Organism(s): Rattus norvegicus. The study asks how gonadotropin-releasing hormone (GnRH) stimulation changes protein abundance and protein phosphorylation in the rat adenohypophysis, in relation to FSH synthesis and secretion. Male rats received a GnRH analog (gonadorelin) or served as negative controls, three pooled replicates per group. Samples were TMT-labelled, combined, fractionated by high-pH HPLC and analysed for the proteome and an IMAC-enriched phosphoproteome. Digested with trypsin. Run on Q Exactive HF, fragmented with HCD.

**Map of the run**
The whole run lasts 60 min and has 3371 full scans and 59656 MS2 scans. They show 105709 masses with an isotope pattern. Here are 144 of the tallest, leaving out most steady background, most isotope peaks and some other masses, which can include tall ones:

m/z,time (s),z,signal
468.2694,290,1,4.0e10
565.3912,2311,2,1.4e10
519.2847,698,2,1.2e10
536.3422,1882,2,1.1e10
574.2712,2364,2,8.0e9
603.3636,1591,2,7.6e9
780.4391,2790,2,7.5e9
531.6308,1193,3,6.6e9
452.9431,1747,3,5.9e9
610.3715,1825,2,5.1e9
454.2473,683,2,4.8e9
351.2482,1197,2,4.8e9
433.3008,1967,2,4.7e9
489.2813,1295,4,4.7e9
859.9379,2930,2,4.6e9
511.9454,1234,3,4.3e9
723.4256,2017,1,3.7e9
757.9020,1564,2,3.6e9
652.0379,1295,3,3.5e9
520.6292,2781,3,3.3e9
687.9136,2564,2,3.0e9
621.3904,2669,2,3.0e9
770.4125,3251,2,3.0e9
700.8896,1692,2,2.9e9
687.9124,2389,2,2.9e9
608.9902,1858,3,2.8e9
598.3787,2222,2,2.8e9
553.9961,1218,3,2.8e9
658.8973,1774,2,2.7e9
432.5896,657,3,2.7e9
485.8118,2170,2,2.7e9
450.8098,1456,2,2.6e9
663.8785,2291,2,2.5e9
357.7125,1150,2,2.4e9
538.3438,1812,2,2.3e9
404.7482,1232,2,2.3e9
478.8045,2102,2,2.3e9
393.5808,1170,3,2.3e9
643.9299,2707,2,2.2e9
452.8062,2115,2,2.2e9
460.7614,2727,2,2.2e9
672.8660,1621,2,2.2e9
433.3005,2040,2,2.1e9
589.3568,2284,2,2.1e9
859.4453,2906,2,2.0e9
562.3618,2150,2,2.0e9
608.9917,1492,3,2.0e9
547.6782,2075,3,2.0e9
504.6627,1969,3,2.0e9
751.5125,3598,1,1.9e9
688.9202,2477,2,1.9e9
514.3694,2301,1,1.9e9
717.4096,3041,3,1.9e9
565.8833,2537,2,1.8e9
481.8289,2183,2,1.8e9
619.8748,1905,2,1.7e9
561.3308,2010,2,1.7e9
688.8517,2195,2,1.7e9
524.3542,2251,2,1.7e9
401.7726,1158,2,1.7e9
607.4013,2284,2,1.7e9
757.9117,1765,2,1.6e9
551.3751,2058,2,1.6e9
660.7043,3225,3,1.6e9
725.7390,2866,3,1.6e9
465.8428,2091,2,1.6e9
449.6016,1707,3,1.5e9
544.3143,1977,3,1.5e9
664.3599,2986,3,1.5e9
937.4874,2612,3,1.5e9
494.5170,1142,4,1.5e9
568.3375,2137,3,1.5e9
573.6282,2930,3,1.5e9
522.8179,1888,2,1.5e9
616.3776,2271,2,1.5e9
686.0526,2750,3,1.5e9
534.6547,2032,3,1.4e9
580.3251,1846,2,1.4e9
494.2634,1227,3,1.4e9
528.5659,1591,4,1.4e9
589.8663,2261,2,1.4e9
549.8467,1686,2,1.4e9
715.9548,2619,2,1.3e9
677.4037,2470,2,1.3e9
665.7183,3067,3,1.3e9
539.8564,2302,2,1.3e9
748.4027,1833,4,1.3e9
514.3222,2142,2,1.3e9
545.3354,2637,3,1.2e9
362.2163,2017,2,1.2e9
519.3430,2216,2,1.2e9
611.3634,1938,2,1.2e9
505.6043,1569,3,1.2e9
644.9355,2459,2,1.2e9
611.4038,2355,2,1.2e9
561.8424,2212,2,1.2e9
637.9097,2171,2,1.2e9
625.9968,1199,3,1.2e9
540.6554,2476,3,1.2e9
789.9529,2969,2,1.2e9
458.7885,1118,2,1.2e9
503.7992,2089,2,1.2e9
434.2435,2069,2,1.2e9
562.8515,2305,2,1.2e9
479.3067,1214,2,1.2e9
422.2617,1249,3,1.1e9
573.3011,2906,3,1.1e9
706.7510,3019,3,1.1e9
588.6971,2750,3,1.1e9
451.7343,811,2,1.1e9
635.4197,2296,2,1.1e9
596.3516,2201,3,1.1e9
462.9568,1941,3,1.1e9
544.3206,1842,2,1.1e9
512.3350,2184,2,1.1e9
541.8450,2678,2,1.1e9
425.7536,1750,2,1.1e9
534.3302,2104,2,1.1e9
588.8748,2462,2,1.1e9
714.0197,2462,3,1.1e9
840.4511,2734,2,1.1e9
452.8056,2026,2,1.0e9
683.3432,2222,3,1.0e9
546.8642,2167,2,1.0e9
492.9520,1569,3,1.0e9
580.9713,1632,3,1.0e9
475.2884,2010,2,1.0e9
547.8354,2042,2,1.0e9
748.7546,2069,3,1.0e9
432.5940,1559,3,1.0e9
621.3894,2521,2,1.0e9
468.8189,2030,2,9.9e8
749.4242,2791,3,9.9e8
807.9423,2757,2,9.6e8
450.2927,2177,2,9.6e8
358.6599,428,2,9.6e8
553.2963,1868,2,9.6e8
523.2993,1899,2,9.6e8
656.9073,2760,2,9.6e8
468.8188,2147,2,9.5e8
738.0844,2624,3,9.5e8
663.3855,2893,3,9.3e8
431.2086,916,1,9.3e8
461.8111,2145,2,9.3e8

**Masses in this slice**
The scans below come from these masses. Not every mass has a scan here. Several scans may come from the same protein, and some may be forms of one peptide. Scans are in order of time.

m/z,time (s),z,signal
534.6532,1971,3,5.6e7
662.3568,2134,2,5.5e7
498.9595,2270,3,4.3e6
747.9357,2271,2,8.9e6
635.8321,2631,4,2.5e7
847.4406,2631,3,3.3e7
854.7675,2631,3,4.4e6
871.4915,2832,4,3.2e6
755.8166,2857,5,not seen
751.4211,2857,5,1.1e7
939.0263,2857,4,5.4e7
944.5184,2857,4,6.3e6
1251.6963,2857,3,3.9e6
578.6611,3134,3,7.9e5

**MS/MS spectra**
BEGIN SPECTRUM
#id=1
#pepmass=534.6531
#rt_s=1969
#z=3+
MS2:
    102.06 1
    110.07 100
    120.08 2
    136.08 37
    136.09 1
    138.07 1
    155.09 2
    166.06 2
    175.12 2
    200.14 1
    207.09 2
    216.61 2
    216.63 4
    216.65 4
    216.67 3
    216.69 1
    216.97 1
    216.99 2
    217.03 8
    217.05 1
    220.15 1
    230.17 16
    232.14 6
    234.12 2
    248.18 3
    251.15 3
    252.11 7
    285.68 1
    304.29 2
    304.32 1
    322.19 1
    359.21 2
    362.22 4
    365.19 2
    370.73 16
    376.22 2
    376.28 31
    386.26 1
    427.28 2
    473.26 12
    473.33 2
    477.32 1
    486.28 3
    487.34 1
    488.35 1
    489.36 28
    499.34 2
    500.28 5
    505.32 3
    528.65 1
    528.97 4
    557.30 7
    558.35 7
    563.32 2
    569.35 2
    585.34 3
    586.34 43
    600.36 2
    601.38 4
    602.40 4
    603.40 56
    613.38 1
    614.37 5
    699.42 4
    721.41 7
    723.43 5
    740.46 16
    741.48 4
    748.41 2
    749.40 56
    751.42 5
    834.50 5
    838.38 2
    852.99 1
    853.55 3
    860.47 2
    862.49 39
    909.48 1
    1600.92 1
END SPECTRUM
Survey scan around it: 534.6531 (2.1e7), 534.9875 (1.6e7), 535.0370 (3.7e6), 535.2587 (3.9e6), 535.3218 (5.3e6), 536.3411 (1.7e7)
Ions assigned: 376.28 (y1 +K[TMT6plex]) | 489.36 (y2 +L) | 603.40 (y3 +N) | 740.46 (y4 +H) | 370.73 (y4^2+) | 853.55 (y5 +L) | 427.28 (y5^2+) | 359.21 (b1 +[TMT6plex]-E) | 473.26 (b2 +N) | 586.34 (b3 +L) | 749.40 (b4 +Y) | 862.49 (b5 +L) | 500.28 (b6^2+ +H) | 557.30 (b7^2+ +N) | 362.22 (y4-17^2+) | 721.41 (a4) | 834.50 (a5) | 528.65 (precursor-18^3+) | 528.97 (precursor-17^3+) | 251.15 (LH internal) | 252.11 (HN internal) | 365.19 (LHN internal) | 102.06 (imm E) | 110.07 (imm H) | 136.08 (imm Y) | 230.17 (cleaved tag)
Best candidate: [TMT6plex]-ENLYLHNLK[TMT6plex]
Estimated confidence: very strong
Competing matches: nothing close

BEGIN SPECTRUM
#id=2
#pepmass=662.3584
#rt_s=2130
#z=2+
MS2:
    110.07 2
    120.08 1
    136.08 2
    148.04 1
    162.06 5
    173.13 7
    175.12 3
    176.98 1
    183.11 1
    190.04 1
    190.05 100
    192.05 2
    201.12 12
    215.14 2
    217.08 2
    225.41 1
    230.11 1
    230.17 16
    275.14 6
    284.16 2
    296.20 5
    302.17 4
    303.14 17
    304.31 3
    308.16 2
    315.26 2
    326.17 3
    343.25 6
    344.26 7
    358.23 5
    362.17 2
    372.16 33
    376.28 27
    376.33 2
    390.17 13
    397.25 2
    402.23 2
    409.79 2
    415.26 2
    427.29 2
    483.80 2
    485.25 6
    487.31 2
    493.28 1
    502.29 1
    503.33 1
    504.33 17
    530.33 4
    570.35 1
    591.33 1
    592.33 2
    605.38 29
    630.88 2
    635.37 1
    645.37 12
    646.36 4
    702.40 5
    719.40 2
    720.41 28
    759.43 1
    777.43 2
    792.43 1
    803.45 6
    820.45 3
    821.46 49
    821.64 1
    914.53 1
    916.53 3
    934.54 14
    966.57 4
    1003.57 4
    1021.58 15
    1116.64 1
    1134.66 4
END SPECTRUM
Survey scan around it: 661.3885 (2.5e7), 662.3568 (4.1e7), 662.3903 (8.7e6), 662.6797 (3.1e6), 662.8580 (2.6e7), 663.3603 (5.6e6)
Ions assigned: 376.28 (y1 +K[TMT6plex]) | 504.33 (y2 +Q) | 605.38 (y3 +T) | 720.41 (y4 +D) | 821.46 (y5 +T) | 934.54 (y6 +L) | 1021.58 (y7 +S) | 1134.66 (y8 +I) | 190.05 (b1 +[Acetyl]-M[Oxidation]) | 303.14 (b2 +I) | 390.17 (b3 +S) | 487.31 (y2-17) | 702.40 (y4-18) | 803.45 (y5-18) | 402.23 (y5-18^2+) | 916.53 (y6-18) | 1003.57 (y7-18) | 502.29 (y7-18^2+) | 1116.64 (y8-18) | 326.17 (b3-64) | 372.16 (b3-18) | 485.25 (b4-18) | 162.06 (a1) | 275.14 (a2) | 362.17 (a3) | 173.13 (IS-28 internal) | 183.11 (IS-18 internal) | 201.12 (IS internal) | 215.14 (LT internal) | 217.08 (TD internal) | 230.11 (TQ internal) | 284.16 (SLT-18 internal) | 302.17 (SLT internal) | 415.26 (ISLT internal) | 230.17 (cleaved tag)
Best candidate: [Acetyl]-M[Oxidation]ISLTDTQK[TMT6plex]
Estimated confidence: very strong
Competing matches: nothing close

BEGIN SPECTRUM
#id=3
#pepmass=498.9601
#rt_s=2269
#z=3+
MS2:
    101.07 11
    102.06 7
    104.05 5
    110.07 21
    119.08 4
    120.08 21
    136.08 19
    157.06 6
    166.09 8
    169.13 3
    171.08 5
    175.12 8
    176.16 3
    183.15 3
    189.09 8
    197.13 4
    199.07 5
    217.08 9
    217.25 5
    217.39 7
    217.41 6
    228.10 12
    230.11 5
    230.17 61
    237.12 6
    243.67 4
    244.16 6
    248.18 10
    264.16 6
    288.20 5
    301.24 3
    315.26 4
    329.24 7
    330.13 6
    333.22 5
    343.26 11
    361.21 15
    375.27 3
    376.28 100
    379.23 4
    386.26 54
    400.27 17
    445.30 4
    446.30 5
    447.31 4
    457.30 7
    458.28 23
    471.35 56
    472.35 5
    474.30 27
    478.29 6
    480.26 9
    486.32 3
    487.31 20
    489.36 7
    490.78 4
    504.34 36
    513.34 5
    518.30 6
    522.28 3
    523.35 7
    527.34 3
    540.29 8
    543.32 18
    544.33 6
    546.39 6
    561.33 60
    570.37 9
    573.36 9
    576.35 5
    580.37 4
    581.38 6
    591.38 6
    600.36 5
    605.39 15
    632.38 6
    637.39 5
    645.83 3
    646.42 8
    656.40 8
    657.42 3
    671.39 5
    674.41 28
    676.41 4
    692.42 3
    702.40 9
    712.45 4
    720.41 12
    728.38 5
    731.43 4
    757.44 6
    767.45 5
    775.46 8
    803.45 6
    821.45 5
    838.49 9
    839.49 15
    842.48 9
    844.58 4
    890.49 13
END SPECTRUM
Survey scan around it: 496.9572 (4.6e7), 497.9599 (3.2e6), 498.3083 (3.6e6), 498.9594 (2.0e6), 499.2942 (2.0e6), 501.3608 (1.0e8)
Compared with scan 2, the neutral mass is about 171.16 Da heavier. The peaks in common include that scan's y1, y2, y3, y4 and y5. Moved by the same mass: scan 2's b1 to 361.21, b2 to 474.30, b3 to 561.33.
Ions assigned: 376.28 (y1 +K[TMT6plex]) | 504.34 (y2 +Q) | 605.39 (y3 +T) | 720.41 (y4 +D) | 821.45 (y5 +T) | 361.21 (b1 +[TMT6plex]-M) | 474.30 (b2 +I) | 561.33 (b3 +S) | 674.41 (b4 +L) | 775.46 (b5 +T) | 890.49 (b6 +D) | 486.32 (y2-18) | 487.31 (y2-17) | 244.16 (y2-17^2+) | 702.40 (y4-18) | 803.45 (y5-18) | 543.32 (b3-18) | 656.40 (b4-18) | 757.44 (b5-18) | 333.22 (a1) | 446.30 (a2) | 646.42 (a4) | 101.07 (imm Q) | 104.05 (imm M) | 230.17 (cleaved tag)
Best candidate: [TMT6plex]-MISLTDTQK[TMT6plex]
Estimated confidence: very strong
Competing matches: nothing close

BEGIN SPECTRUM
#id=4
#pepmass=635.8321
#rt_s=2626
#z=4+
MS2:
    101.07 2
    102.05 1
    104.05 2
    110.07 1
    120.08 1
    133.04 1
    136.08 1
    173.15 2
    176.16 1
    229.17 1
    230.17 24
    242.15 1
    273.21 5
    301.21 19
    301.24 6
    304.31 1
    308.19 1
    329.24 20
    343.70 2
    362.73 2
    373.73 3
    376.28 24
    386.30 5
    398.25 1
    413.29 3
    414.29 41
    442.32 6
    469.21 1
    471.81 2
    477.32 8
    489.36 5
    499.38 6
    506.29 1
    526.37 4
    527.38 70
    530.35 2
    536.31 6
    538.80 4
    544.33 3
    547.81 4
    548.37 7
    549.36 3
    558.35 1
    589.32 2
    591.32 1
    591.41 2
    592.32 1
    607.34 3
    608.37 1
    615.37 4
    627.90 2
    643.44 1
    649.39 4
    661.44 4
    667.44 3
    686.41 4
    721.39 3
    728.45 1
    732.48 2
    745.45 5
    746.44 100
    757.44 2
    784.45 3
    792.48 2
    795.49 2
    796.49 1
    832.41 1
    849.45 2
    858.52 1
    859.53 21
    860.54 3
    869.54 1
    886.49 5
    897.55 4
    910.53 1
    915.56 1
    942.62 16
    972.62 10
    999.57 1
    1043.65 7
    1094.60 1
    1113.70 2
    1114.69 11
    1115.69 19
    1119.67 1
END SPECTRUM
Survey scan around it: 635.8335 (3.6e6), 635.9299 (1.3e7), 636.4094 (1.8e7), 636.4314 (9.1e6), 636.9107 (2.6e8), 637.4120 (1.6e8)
Ions assigned: 376.28 (y1 +K[TMT6plex]) | 536.31 (y2 +C[Carbamidomethyl]) | 607.34 (y3 +A) | 721.39 (y4 +N) | 849.45 (y5 +Q) | 329.24 (b1 +[TMT6plex]-V) | 544.33 (b3 +SQ) | 615.37 (b4 +A) | 686.41 (b5 +A) | 757.44 (b6 +A) | 886.49 (b7 +E) | 999.57 (b8 +L) | 832.41 (y5-17) | 301.24 (a1) | 101.07 (imm Q) | 102.05 (imm E) | 133.04 (imm C(cam)) | 136.08 (imm Y) | 230.17 (cleaved tag)
Best candidate: [TMT6plex]-VSQAAAELQQYC[Carbamidomethyl]IQNAC[Carbamidomethyl]K[TMT6plex]
Estimated confidence: strong
Competing matches: nothing close

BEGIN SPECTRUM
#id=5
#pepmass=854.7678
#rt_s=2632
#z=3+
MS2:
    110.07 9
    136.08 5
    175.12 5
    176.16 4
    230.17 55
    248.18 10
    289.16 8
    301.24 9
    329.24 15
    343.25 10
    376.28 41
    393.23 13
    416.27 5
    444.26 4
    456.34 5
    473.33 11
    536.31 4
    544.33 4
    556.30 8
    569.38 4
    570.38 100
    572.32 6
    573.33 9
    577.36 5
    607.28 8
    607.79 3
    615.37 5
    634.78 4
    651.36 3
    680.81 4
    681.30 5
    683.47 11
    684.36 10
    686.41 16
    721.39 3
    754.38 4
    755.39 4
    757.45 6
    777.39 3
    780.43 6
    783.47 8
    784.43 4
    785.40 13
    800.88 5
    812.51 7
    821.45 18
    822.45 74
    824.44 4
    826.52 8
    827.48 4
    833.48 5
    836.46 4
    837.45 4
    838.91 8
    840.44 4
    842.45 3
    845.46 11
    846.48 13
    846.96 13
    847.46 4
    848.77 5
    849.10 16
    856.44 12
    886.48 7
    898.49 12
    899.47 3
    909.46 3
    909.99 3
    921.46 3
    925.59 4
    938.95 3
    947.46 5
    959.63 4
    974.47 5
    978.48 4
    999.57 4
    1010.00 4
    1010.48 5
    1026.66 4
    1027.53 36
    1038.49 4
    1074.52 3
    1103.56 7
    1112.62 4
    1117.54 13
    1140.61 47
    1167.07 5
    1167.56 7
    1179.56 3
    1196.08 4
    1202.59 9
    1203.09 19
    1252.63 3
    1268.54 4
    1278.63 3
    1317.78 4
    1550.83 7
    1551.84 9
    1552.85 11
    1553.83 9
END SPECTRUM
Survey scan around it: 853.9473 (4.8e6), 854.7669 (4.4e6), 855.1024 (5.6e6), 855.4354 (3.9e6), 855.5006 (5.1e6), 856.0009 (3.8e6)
Ions assigned: nothing assigned
Best candidate: unknown

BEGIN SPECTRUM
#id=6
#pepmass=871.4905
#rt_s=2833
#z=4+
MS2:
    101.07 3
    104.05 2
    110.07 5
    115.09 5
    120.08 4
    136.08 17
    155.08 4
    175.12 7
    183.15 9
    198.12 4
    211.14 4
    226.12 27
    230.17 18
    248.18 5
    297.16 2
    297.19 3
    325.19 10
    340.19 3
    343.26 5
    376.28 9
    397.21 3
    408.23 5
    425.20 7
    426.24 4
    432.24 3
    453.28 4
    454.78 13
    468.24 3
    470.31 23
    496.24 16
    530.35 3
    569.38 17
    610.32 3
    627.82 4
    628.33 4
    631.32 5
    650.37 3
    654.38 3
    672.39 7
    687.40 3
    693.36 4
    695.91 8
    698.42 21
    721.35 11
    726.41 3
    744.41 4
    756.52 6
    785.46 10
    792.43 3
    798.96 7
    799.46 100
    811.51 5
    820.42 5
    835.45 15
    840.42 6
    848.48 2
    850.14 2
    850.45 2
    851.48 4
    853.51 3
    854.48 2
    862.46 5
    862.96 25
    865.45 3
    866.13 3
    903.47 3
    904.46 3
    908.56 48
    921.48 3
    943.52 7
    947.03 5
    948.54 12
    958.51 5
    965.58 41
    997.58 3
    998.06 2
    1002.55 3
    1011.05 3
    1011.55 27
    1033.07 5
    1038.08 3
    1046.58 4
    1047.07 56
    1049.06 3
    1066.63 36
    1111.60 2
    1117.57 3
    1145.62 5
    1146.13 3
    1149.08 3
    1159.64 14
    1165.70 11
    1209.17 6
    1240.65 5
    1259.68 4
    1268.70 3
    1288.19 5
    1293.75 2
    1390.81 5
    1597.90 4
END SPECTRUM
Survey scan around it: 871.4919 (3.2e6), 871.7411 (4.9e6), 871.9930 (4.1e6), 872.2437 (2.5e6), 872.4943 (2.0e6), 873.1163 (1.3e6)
Ions assigned: 175.12 (y1 +R) | 470.31 (y4 +PVV) | 569.38 (y5 +V) | 698.42 (y6 +E) | 908.56 (y8 +PI) | 454.78 (y8^2+) | 965.58 (y9 +G) | 1066.63 (y10 +T) | 1165.70 (y11 +V) | 1293.75 (y12 +Q) | 1390.81 (y13 +P) | 695.91 (y13^2+) | 943.52 (y18^2+) | 343.26 (b1 +[TMT6plex]-I) | 672.39 (b6) | 835.45 (b7 +Y) | 948.54 (b8 +I) | 1111.60 (b9 +Y) | 1240.65 (b10 +E) | 1597.90 (b11 +K[TMT6plex]) | 799.46 (b11^2+) | 947.03 (b14^2+ +PPT) | 1011.55 (b15^2+ +E) | 1047.07 (b16^2+ +A) | 1159.64 (b18^2+ +PQ) | 1209.17 (b19^2+ +V) | 1259.68 (b20^2+ +T) | 1288.19 (b21^2+ +G) | 453.28 (y4-17) | 654.38 (b6-18) | 1002.55 (b15-18^2+) | 155.08 (GP internal) | 183.15 (PI-28 internal) | 198.12 (PQ-28 internal) | 211.14 (PI internal) | 226.12 (PQ internal) | 297.16 (APQ internal) | 325.19 (PQV internal) | 340.19 (PIE internal) | 397.21 (GPIE internal) | 425.20 (PPTE internal) | 496.24 (PPTEA internal) | 650.37 (YEK[TMT6plex] internal) | 101.07 (imm Q) | 136.08 (imm Y) | 230.17 (cleaved tag)
Best candidate: [TMT6plex]-IGGAGSYIYEK[TMT6plex]PPTEAPQVTGPIEVPVVR
Estimated confidence: very strong
Competing matches: nothing close

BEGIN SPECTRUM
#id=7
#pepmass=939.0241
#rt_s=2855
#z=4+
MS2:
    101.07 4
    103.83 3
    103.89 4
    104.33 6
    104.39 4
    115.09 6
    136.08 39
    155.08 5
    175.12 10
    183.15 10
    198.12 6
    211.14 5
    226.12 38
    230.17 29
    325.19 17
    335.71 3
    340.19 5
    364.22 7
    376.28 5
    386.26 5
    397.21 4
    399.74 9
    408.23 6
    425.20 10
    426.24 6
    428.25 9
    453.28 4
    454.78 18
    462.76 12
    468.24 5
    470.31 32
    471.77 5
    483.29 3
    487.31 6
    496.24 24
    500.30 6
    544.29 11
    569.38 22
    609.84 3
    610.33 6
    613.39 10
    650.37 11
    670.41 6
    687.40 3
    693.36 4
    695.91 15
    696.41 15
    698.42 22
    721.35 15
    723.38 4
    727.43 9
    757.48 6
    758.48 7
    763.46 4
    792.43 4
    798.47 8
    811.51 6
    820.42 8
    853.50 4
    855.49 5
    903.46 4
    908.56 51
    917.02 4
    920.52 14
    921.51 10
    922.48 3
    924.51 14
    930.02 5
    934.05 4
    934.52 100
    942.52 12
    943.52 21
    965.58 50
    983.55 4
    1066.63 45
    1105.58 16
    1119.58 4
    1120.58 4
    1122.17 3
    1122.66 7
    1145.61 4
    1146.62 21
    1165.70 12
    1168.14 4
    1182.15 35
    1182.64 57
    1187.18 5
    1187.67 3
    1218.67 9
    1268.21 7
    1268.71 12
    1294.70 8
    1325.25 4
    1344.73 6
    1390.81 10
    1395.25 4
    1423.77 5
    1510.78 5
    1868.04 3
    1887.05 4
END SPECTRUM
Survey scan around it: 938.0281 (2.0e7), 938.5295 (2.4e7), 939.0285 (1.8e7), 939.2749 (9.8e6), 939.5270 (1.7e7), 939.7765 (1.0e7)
Relative to scan 6, the neutral mass is about 270.13 Da heavier. Recurring here: that scan's y8, y8^2+, y9, y10, y11, y13, y13^2+ and y18^2+. Moved by the same mass: scan 6's b1 to 613.39 (b4 here), b6 to 942.52 (b9 here), b7 to 1105.58 (b10 here), b8 to 1218.67 (b11 here), b10 to 1510.78 (b13 here).
Ions assigned: 175.12 (y1 +R) | 470.31 (y4 +PVV) | 569.38 (y5 +V) | 698.42 (y6 +E) | 811.51 (y7 +I) | 908.56 (y8 +P) | 454.78 (y8^2+) | 965.58 (y9 +G) | 483.29 (y9^2+) | 1066.63 (y10 +T) | 1165.70 (y11 +V) | 1390.81 (y13 +PQ) | 695.91 (y13^2+) | 943.52 (y18^2+) | 1268.21 (y21^2+ +YEK[TMT6plex]) | 386.26 (b2 +[TMT6plex]-GV) | 500.30 (b3 +N) | 613.39 (b4 +I) | 670.41 (b5 +G) | 727.43 (b6 +G) | 798.47 (b7 +A) | 855.49 (b8 +G) | 942.52 (b9 +S) | 1105.58 (b10 +Y) | 1218.67 (b11 +I) | 1510.78 (b13 +YE) | 1868.04 (b14 +K[TMT6plex]) | 934.52 (b14^2+) | 1146.62 (b18^2+) | 1182.15 (b19^2+ +A) | 1294.70 (b21^2+ +PQ) | 453.28 (y4-17) | 687.40 (y13-17^2+) | 924.51 (b9-18) | 155.08 (GP internal) | 183.15 (PI-28 internal) | 198.12 (PQ-28 internal) | 211.14 (PI internal) | 226.12 (PQ internal) | 325.19 (PQV internal) | 340.19 (PIE internal) | 397.21 (GPIE internal) | 425.20 (PPTE internal) | 487.31 (EK[TMT6plex] internal) | 496.24 (PPTEA internal) | 650.37 (YEK[TMT6plex] internal) | 763.46 (IYEK[TMT6plex] internal) | 101.07 (imm Q) | 136.08 (imm Y) | 230.17 (cleaved tag) | 696.41 (y13^2+ isotope) | 1182.64 (b19^2+ isotope) | 1268.71 (y21^2+ isotope)
Best candidate: [TMT6plex]-GVNIGGAGSYIYEK[TMT6plex]PPTEAPQVTGPIEVPVVR
Estimated confidence: very strong
Competing matches: nothing close

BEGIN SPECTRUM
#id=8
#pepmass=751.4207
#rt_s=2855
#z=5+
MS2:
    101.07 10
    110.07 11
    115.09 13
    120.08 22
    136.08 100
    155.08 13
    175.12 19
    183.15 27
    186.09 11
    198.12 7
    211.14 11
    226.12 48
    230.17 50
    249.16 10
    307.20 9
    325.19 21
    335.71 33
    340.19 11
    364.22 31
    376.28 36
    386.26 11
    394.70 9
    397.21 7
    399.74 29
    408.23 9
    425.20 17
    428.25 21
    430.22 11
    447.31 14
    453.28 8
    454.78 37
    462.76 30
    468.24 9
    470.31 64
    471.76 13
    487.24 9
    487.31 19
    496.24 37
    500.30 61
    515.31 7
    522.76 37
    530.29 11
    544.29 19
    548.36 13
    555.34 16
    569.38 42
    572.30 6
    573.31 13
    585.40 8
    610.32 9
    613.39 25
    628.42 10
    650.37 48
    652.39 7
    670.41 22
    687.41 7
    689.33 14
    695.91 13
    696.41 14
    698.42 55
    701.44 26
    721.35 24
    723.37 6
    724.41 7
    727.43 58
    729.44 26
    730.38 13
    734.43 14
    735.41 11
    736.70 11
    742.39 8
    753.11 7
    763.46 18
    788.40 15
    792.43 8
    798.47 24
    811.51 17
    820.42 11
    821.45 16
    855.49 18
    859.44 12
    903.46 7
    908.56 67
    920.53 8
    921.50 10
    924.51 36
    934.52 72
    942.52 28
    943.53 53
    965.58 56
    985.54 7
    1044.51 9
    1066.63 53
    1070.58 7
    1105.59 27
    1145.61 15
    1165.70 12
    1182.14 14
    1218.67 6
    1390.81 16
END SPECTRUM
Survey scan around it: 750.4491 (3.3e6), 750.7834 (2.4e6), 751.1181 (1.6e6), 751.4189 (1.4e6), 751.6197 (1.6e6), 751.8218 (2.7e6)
Same neutral mass as scan 7, at another charge and at about the same time. The peaks in common include scan 7's y8, y8^2+, y9, y10, y11, y13, y13^2+ and y18^2+.
Ions assigned: 175.12 (y1 +R) | 470.31 (y4 +PVV) | 569.38 (y5 +V) | 698.42 (y6 +E) | 811.51 (y7 +I) | 908.56 (y8 +P) | 454.78 (y8^2+) | 965.58 (y9 +G) | 1066.63 (y10 +T) | 1165.70 (y11 +V) | 1390.81 (y13 +PQ) | 695.91 (y13^2+) | 943.53 (y18^2+) | 386.26 (b2 +[TMT6plex]-GV) | 500.30 (b3 +N) | 613.39 (b4 +I) | 670.41 (b5 +G) | 727.43 (b6 +G) | 798.47 (b7 +A) | 855.49 (b8 +G) | 942.52 (b9 +S) | 1105.59 (b10 +Y) | 1218.67 (b11 +I) | 934.52 (b14^2+ +YEK[TMT6plex]) | 1182.14 (b19^2+) | 453.28 (y4-17) | 924.51 (b9-18) | 155.08 (GP internal) | 183.15 (PI-28 internal) | 186.09 (GGA internal) | 198.12 (PQ-28 internal) | 211.14 (PI internal) | 226.12 (PQ internal) | 325.19 (PQV internal) | 340.19 (PIE internal) | 425.20 (PPTE internal) | 487.31 (EK[TMT6plex] internal) | 496.24 (PPTEA internal) | 650.37 (YEK[TMT6plex] internal) | 763.46 (IYEK[TMT6plex] internal) | 101.07 (imm Q) | 136.08 (imm Y) | 230.17 (cleaved tag) | 696.41 (y13^2+ isotope)
Best candidate: [TMT6plex]-GVNIGGAGSYIYEK[TMT6plex]PPTEAPQVTGPIEVPVVR
Estimated confidence: very strong
Competing matches: nothing close

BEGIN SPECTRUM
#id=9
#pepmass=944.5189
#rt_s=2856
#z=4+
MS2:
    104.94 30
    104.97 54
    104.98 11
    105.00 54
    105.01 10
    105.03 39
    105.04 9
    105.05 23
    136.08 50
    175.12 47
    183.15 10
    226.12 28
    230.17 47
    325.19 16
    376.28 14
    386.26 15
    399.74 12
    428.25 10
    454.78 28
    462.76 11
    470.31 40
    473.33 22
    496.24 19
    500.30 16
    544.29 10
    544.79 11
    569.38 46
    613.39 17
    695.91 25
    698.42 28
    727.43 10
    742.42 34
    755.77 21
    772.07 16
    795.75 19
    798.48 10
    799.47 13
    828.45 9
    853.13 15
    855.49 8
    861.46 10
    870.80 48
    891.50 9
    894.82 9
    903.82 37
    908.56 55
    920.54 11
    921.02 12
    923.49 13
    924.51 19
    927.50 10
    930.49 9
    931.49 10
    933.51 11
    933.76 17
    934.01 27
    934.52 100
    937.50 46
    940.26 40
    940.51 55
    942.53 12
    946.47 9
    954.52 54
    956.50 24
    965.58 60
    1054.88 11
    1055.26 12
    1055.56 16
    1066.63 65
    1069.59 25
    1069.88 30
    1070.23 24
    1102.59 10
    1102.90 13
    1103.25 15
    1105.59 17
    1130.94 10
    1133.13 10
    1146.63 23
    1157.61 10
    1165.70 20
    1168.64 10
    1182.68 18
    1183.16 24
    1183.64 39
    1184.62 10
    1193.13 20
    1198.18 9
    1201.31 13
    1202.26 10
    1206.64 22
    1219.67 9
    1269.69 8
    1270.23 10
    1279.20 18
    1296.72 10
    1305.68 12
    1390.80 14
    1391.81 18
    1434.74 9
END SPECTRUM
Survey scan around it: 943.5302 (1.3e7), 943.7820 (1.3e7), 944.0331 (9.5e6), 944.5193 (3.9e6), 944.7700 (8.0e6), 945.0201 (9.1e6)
Compared with scan 7, this peptide measures about 21.98 Da heavier. The peaks in common include that scan's y6, y8, y8^2+, y9, y10, y11, y13 and y13^2+. Shifted by that mass, divided by the ion's charge: that scan's b18^2+ to 1157.61, b19^2+ to 1193.13, b21^2+ to 1305.68, y18^2+ to 954.52, y21^2+ to 1279.20.
Ions assigned: 175.12 (y1 +R) | 470.31 (y4 +PVV) | 569.38 (y5 +V) | 698.42 (y6 +E) | 908.56 (y8 +PI) | 454.78 (y8^2+) | 965.58 (y9 +G) | 1066.63 (y10 +T) | 1165.70 (y11 +V) | 1390.80 (y13 +PQ) | 695.91 (y13^2+) | 954.52 (y18^2+) | 755.77 (y19^3+ +K[TMT6plex]) | 1279.20 (y21^2+ +YE) | 853.13 (y21^3+) | 386.26 (b2 +[TMT6plex]-GV) | 500.30 (b3 +N) | 613.39 (b4 +I) | 727.43 (b6 +GG) | 855.49 (b8 +AG) | 942.53 (b9 +S) | 1105.59 (b10 +Y) | 934.52 (b14^2+) | 1157.61 (b18^2+) | 1193.13 (b19^2+ +A) | 1305.68 (b21^2+ +PQ) | 924.51 (b9-18) | 1184.62 (b19-17^2+) | 940.26 (precursor-17^4+) | 226.12 (PQ internal) | 325.19 (PQV internal) | 136.08 (imm Y) | 230.17 (cleaved tag) | 940.51 (precursor-17^4+ isotope) | 1391.81 (y13 isotope)
Best candidate: [TMT6plex]-GVNIGGAGSYIYEK[TMT6plex]PPTEAPQVTGPIEVPVVR with a sodium ion in place of a proton (+21.982 Da) (unlocalised)
Estimated confidence: strong
Competing matches: nothing close

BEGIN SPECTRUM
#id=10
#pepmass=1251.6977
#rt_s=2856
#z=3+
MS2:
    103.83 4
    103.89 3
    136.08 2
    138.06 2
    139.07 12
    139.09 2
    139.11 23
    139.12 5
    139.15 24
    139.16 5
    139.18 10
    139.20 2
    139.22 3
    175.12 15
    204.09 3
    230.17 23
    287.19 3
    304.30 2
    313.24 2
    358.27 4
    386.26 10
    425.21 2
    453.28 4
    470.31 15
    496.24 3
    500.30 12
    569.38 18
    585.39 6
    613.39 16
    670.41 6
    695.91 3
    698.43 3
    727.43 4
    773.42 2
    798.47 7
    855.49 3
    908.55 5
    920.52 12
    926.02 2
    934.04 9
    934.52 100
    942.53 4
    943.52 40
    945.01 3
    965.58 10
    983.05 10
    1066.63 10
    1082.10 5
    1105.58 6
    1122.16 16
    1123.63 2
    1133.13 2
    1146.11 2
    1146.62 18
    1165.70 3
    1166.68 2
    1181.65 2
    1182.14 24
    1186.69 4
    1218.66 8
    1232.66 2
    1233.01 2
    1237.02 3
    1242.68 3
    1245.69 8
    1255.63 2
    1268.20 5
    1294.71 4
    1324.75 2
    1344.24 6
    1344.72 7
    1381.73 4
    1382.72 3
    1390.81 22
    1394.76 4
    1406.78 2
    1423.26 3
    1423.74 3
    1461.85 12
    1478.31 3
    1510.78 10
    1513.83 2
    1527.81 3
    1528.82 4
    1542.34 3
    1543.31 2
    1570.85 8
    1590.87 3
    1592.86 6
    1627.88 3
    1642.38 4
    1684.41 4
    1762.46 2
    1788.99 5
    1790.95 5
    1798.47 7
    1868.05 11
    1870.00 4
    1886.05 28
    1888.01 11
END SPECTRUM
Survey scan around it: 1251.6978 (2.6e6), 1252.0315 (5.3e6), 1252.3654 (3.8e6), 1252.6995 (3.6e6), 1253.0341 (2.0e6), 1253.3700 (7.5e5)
Same neutral mass as scan 7, in a different charge state and at about the same time. The peaks in common include scan 7's y8, y9, y10, y11, y13, y13^2+, y18^2+ and y21^2+.
Ions assigned: 175.12 (y1 +R) | 470.31 (y4 +PVV) | 569.38 (y5 +V) | 698.43 (y6 +E) | 908.55 (y8 +PI) | 965.58 (y9 +G) | 1066.63 (y10 +T) | 1165.70 (y11 +V) | 1390.81 (y13 +PQ) | 695.91 (y13^2+) | 1461.85 (y14 +A) | 1590.87 (y15 +E) | 1788.99 (y17 +PT) | 1886.05 (y18 +P) | 943.52 (y18^2+) | 1122.16 (y19^2+ +K[TMT6plex]) | 1186.69 (y20^2+ +E) | 1268.20 (y21^2+ +Y) | 1324.75 (y22^2+ +I) | 1478.31 (y25^2+ +GSY) | 1513.83 (y26^2+ +A) | 1542.34 (y27^2+ +G) | 1570.85 (y28^2+ +G) | 1684.41 (y30^2+ +NI) | 287.19 (b1 +[TMT6plex]-G) | 386.26 (b2 +V) | 500.30 (b3 +N) | 613.39 (b4 +I) | 670.41 (b5 +G) | 727.43 (b6 +G) | 798.47 (b7 +A) | 855.49 (b8 +G) | 942.53 (b9 +S) | 1105.58 (b10 +Y) | 1218.66 (b11 +I) | 1381.73 (b12 +Y) | 1510.78 (b13 +E) | 1868.05 (b14 +K[TMT6plex]) | 934.52 (b14^2+) | 983.05 (b15^2+ +P) | 1082.10 (b17^2+ +PT) | 1146.62 (b18^2+ +E) | 1182.14 (b19^2+ +A) | 1294.71 (b21^2+ +PQ) | 1344.24 (b22^2+ +V) | 1394.76 (b23^2+ +T) | 1423.26 (b24^2+ +G) | 1592.86 (b27^2+ +PIE) | 1642.38 (b28^2+ +V) | 453.28 (y4-17) | 926.02 (b14-17^2+) | 358.27 (a2) | 585.39 (a4) | 1245.69 (precursor-18^3+) | 425.21 (PPTE internal) | 496.24 (PPTEA internal) | 136.08 (imm Y) | 230.17 (cleaved tag)
Best candidate: [TMT6plex]-GVNIGGAGSYIYEK[TMT6plex]PPTEAPQVTGPIEVPVVR
Estimated confidence: very strong
Competing matches: nothing close

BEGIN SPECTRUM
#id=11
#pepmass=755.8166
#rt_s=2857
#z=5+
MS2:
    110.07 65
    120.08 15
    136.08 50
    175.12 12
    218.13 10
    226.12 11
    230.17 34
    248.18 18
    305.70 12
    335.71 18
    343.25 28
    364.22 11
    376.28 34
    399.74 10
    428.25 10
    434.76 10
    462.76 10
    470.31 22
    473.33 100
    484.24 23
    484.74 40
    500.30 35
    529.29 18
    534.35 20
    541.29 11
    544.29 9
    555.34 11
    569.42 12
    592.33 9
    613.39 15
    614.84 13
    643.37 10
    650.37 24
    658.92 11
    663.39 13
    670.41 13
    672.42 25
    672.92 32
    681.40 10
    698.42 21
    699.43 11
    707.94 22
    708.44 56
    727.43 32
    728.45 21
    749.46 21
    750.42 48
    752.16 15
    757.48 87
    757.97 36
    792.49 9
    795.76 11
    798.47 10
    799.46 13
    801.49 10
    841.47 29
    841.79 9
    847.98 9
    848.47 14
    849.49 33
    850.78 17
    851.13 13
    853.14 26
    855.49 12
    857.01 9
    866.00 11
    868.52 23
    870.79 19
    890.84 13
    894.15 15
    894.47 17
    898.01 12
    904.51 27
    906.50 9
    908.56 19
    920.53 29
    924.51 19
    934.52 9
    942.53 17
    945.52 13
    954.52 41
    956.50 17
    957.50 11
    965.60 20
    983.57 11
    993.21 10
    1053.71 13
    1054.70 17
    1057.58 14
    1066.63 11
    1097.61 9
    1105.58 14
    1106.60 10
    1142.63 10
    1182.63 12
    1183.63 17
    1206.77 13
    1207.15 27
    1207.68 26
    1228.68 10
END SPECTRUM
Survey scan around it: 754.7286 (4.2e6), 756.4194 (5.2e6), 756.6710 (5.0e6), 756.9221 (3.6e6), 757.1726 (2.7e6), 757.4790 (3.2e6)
Ions assigned: 175.12 (y1 +R) | 470.31 (y4 +PVV) | 698.42 (y6 +EV) | 908.56 (y8 +PI) | 1066.63 (y10 +TG) | 954.52 (y18^2+) | 853.14 (y21^3+ +YEK[TMT6plex]) | 890.84 (y22^3+ +I) | 993.21 (y25^3+ +GSY) | 500.30 (b3 +[TMT6plex]-GVN) | 613.39 (b4 +I) | 670.41 (b5 +G) | 727.43 (b6 +G) | 798.47 (b7 +A) | 855.49 (b8 +G) | 942.53 (b9 +S) | 1105.58 (b10 +Y) | 934.52 (b14^2+) | 681.40 (y6-17) | 848.47 (y16-18^2+) | 945.52 (y18-18^2+) | 924.51 (b9-18) | 699.43 (a6) | 650.37 (YEK[TMT6plex] internal) | 136.08 (imm Y) | 230.17 (cleaved tag)
Best candidate: [TMT6plex]-GVNIGGAGSYIYEK[TMT6plex]PPTEAPQVTGPIEVPVVR with a sodium ion in place of a proton (+21.982 Da) (unlocalised)
Estimated confidence: weak
Competing matches: nothing close

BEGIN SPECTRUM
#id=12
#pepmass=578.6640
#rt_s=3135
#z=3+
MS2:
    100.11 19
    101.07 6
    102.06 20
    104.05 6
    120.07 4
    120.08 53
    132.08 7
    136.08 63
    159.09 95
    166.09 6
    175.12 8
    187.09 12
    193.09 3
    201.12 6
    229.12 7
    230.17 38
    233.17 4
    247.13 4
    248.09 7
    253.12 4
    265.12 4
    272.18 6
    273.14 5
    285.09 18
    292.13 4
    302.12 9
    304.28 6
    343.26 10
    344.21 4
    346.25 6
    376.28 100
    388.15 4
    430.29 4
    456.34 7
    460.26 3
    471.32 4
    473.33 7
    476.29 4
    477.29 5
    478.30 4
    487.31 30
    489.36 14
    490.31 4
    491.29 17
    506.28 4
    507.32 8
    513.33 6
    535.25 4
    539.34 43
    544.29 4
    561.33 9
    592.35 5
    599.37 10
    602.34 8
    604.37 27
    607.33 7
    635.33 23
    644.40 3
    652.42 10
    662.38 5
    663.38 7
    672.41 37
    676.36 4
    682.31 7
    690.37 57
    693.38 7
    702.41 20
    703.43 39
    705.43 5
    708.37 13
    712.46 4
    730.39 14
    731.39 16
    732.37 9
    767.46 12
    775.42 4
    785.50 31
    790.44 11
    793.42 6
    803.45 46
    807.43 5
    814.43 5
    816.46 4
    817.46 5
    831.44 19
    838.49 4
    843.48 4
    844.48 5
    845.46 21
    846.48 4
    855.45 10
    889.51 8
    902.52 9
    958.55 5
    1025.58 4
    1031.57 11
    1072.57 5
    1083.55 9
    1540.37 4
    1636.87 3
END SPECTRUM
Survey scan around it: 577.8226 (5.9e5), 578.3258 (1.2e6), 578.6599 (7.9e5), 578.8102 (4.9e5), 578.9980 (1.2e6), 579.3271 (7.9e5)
Ions assigned: 376.28 (y1 +K[TMT6plex]) | 539.34 (y2 +Y) | 702.41 (y3 +Y) | 831.44 (y4 +E) | 430.29 (b2 +[TMT6plex]-SL) | 561.33 (b3 +M) | 690.37 (b4 +E) | 803.45 (b5 +L) | 902.52 (b6 +V) | 1031.57 (b7 +E) | 814.43 (y4-17) | 1025.58 (y6-18) | 662.38 (a4) | 102.06 (imm E) | 104.05 (imm M) | 136.08 (imm Y) | 230.17 (cleaved tag) | 663.38 (a4 isotope)
Best candidate: [TMT6plex]-SLMELVEYYK[TMT6plex] isolated at M+1
Estimated confidence: strong
Competing matches: nothing close

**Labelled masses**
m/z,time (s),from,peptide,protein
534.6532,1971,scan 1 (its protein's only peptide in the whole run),[TMT6plex]-ENLYLHNLK[TMT6plex],Tcn2 (rests on one peptide)
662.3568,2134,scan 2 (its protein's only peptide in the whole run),[Acetyl]-M[Oxidation]ISLTDTQK[TMT6plex],Golt1b (rests on one peptide)
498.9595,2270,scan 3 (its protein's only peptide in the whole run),[TMT6plex]-MISLTDTQK[TMT6plex],Golt1b (rests on one peptide)
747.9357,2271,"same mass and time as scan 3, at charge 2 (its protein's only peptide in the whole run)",[TMT6plex]-MISLTDTQK[TMT6plex],Golt1b (rests on one peptide)
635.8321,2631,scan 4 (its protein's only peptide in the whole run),[TMT6plex]-VSQAAAELQQYC[Carbamidomethyl]IQNAC[Carbamidomethyl]K[TMT6plex],Guanine nucleotide binding protein gamma 10 subunit (O35358) (rests on one peptide)
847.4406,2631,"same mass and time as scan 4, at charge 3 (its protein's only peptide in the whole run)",[TMT6plex]-VSQAAAELQQYC[Carbamidomethyl]IQNAC[Carbamidomethyl]K[TMT6plex],Guanine nucleotide binding protein gamma 10 subunit (O35358) (rests on one peptide)
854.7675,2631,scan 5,unknown,-
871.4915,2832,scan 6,[TMT6plex]-IGGAGSYIYEK[TMT6plex]PPTEAPQVTGPIEVPVVR,Crip2
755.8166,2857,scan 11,"[TMT6plex]-GVNIGGAGSYIYEK[TMT6plex]PPTEAPQVTGPIEVPVVR plus a sodium ion in place of a proton (+21.982 Da), site not determined (only a guess)","Crip2, if the peptide is right"
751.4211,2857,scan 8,[TMT6plex]-GVNIGGAGSYIYEK[TMT6plex]PPTEAPQVTGPIEVPVVR,Crip2
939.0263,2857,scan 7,[TMT6plex]-GVNIGGAGSYIYEK[TMT6plex]PPTEAPQVTGPIEVPVVR,Crip2
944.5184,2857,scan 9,"[TMT6plex]-GVNIGGAGSYIYEK[TMT6plex]PPTEAPQVTGPIEVPVVR and a sodium ion in place of a proton (+21.982 Da), position not fixed by the fragments",Crip2
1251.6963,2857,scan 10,[TMT6plex]-GVNIGGAGSYIYEK[TMT6plex]PPTEAPQVTGPIEVPVVR,Crip2
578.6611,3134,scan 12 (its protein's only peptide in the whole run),[TMT6plex]-SLMELVEYYK[TMT6plex] isolated at M+1,Vav3 (rests on one peptide)

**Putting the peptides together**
- Scans 6, 7, 8, 9 and 10: 2 peptides of Cysteine-rich protein 2 (Crip2, P36201). These scans cover residues 66-97 of its 208 residues. Scan 11 may belong here too.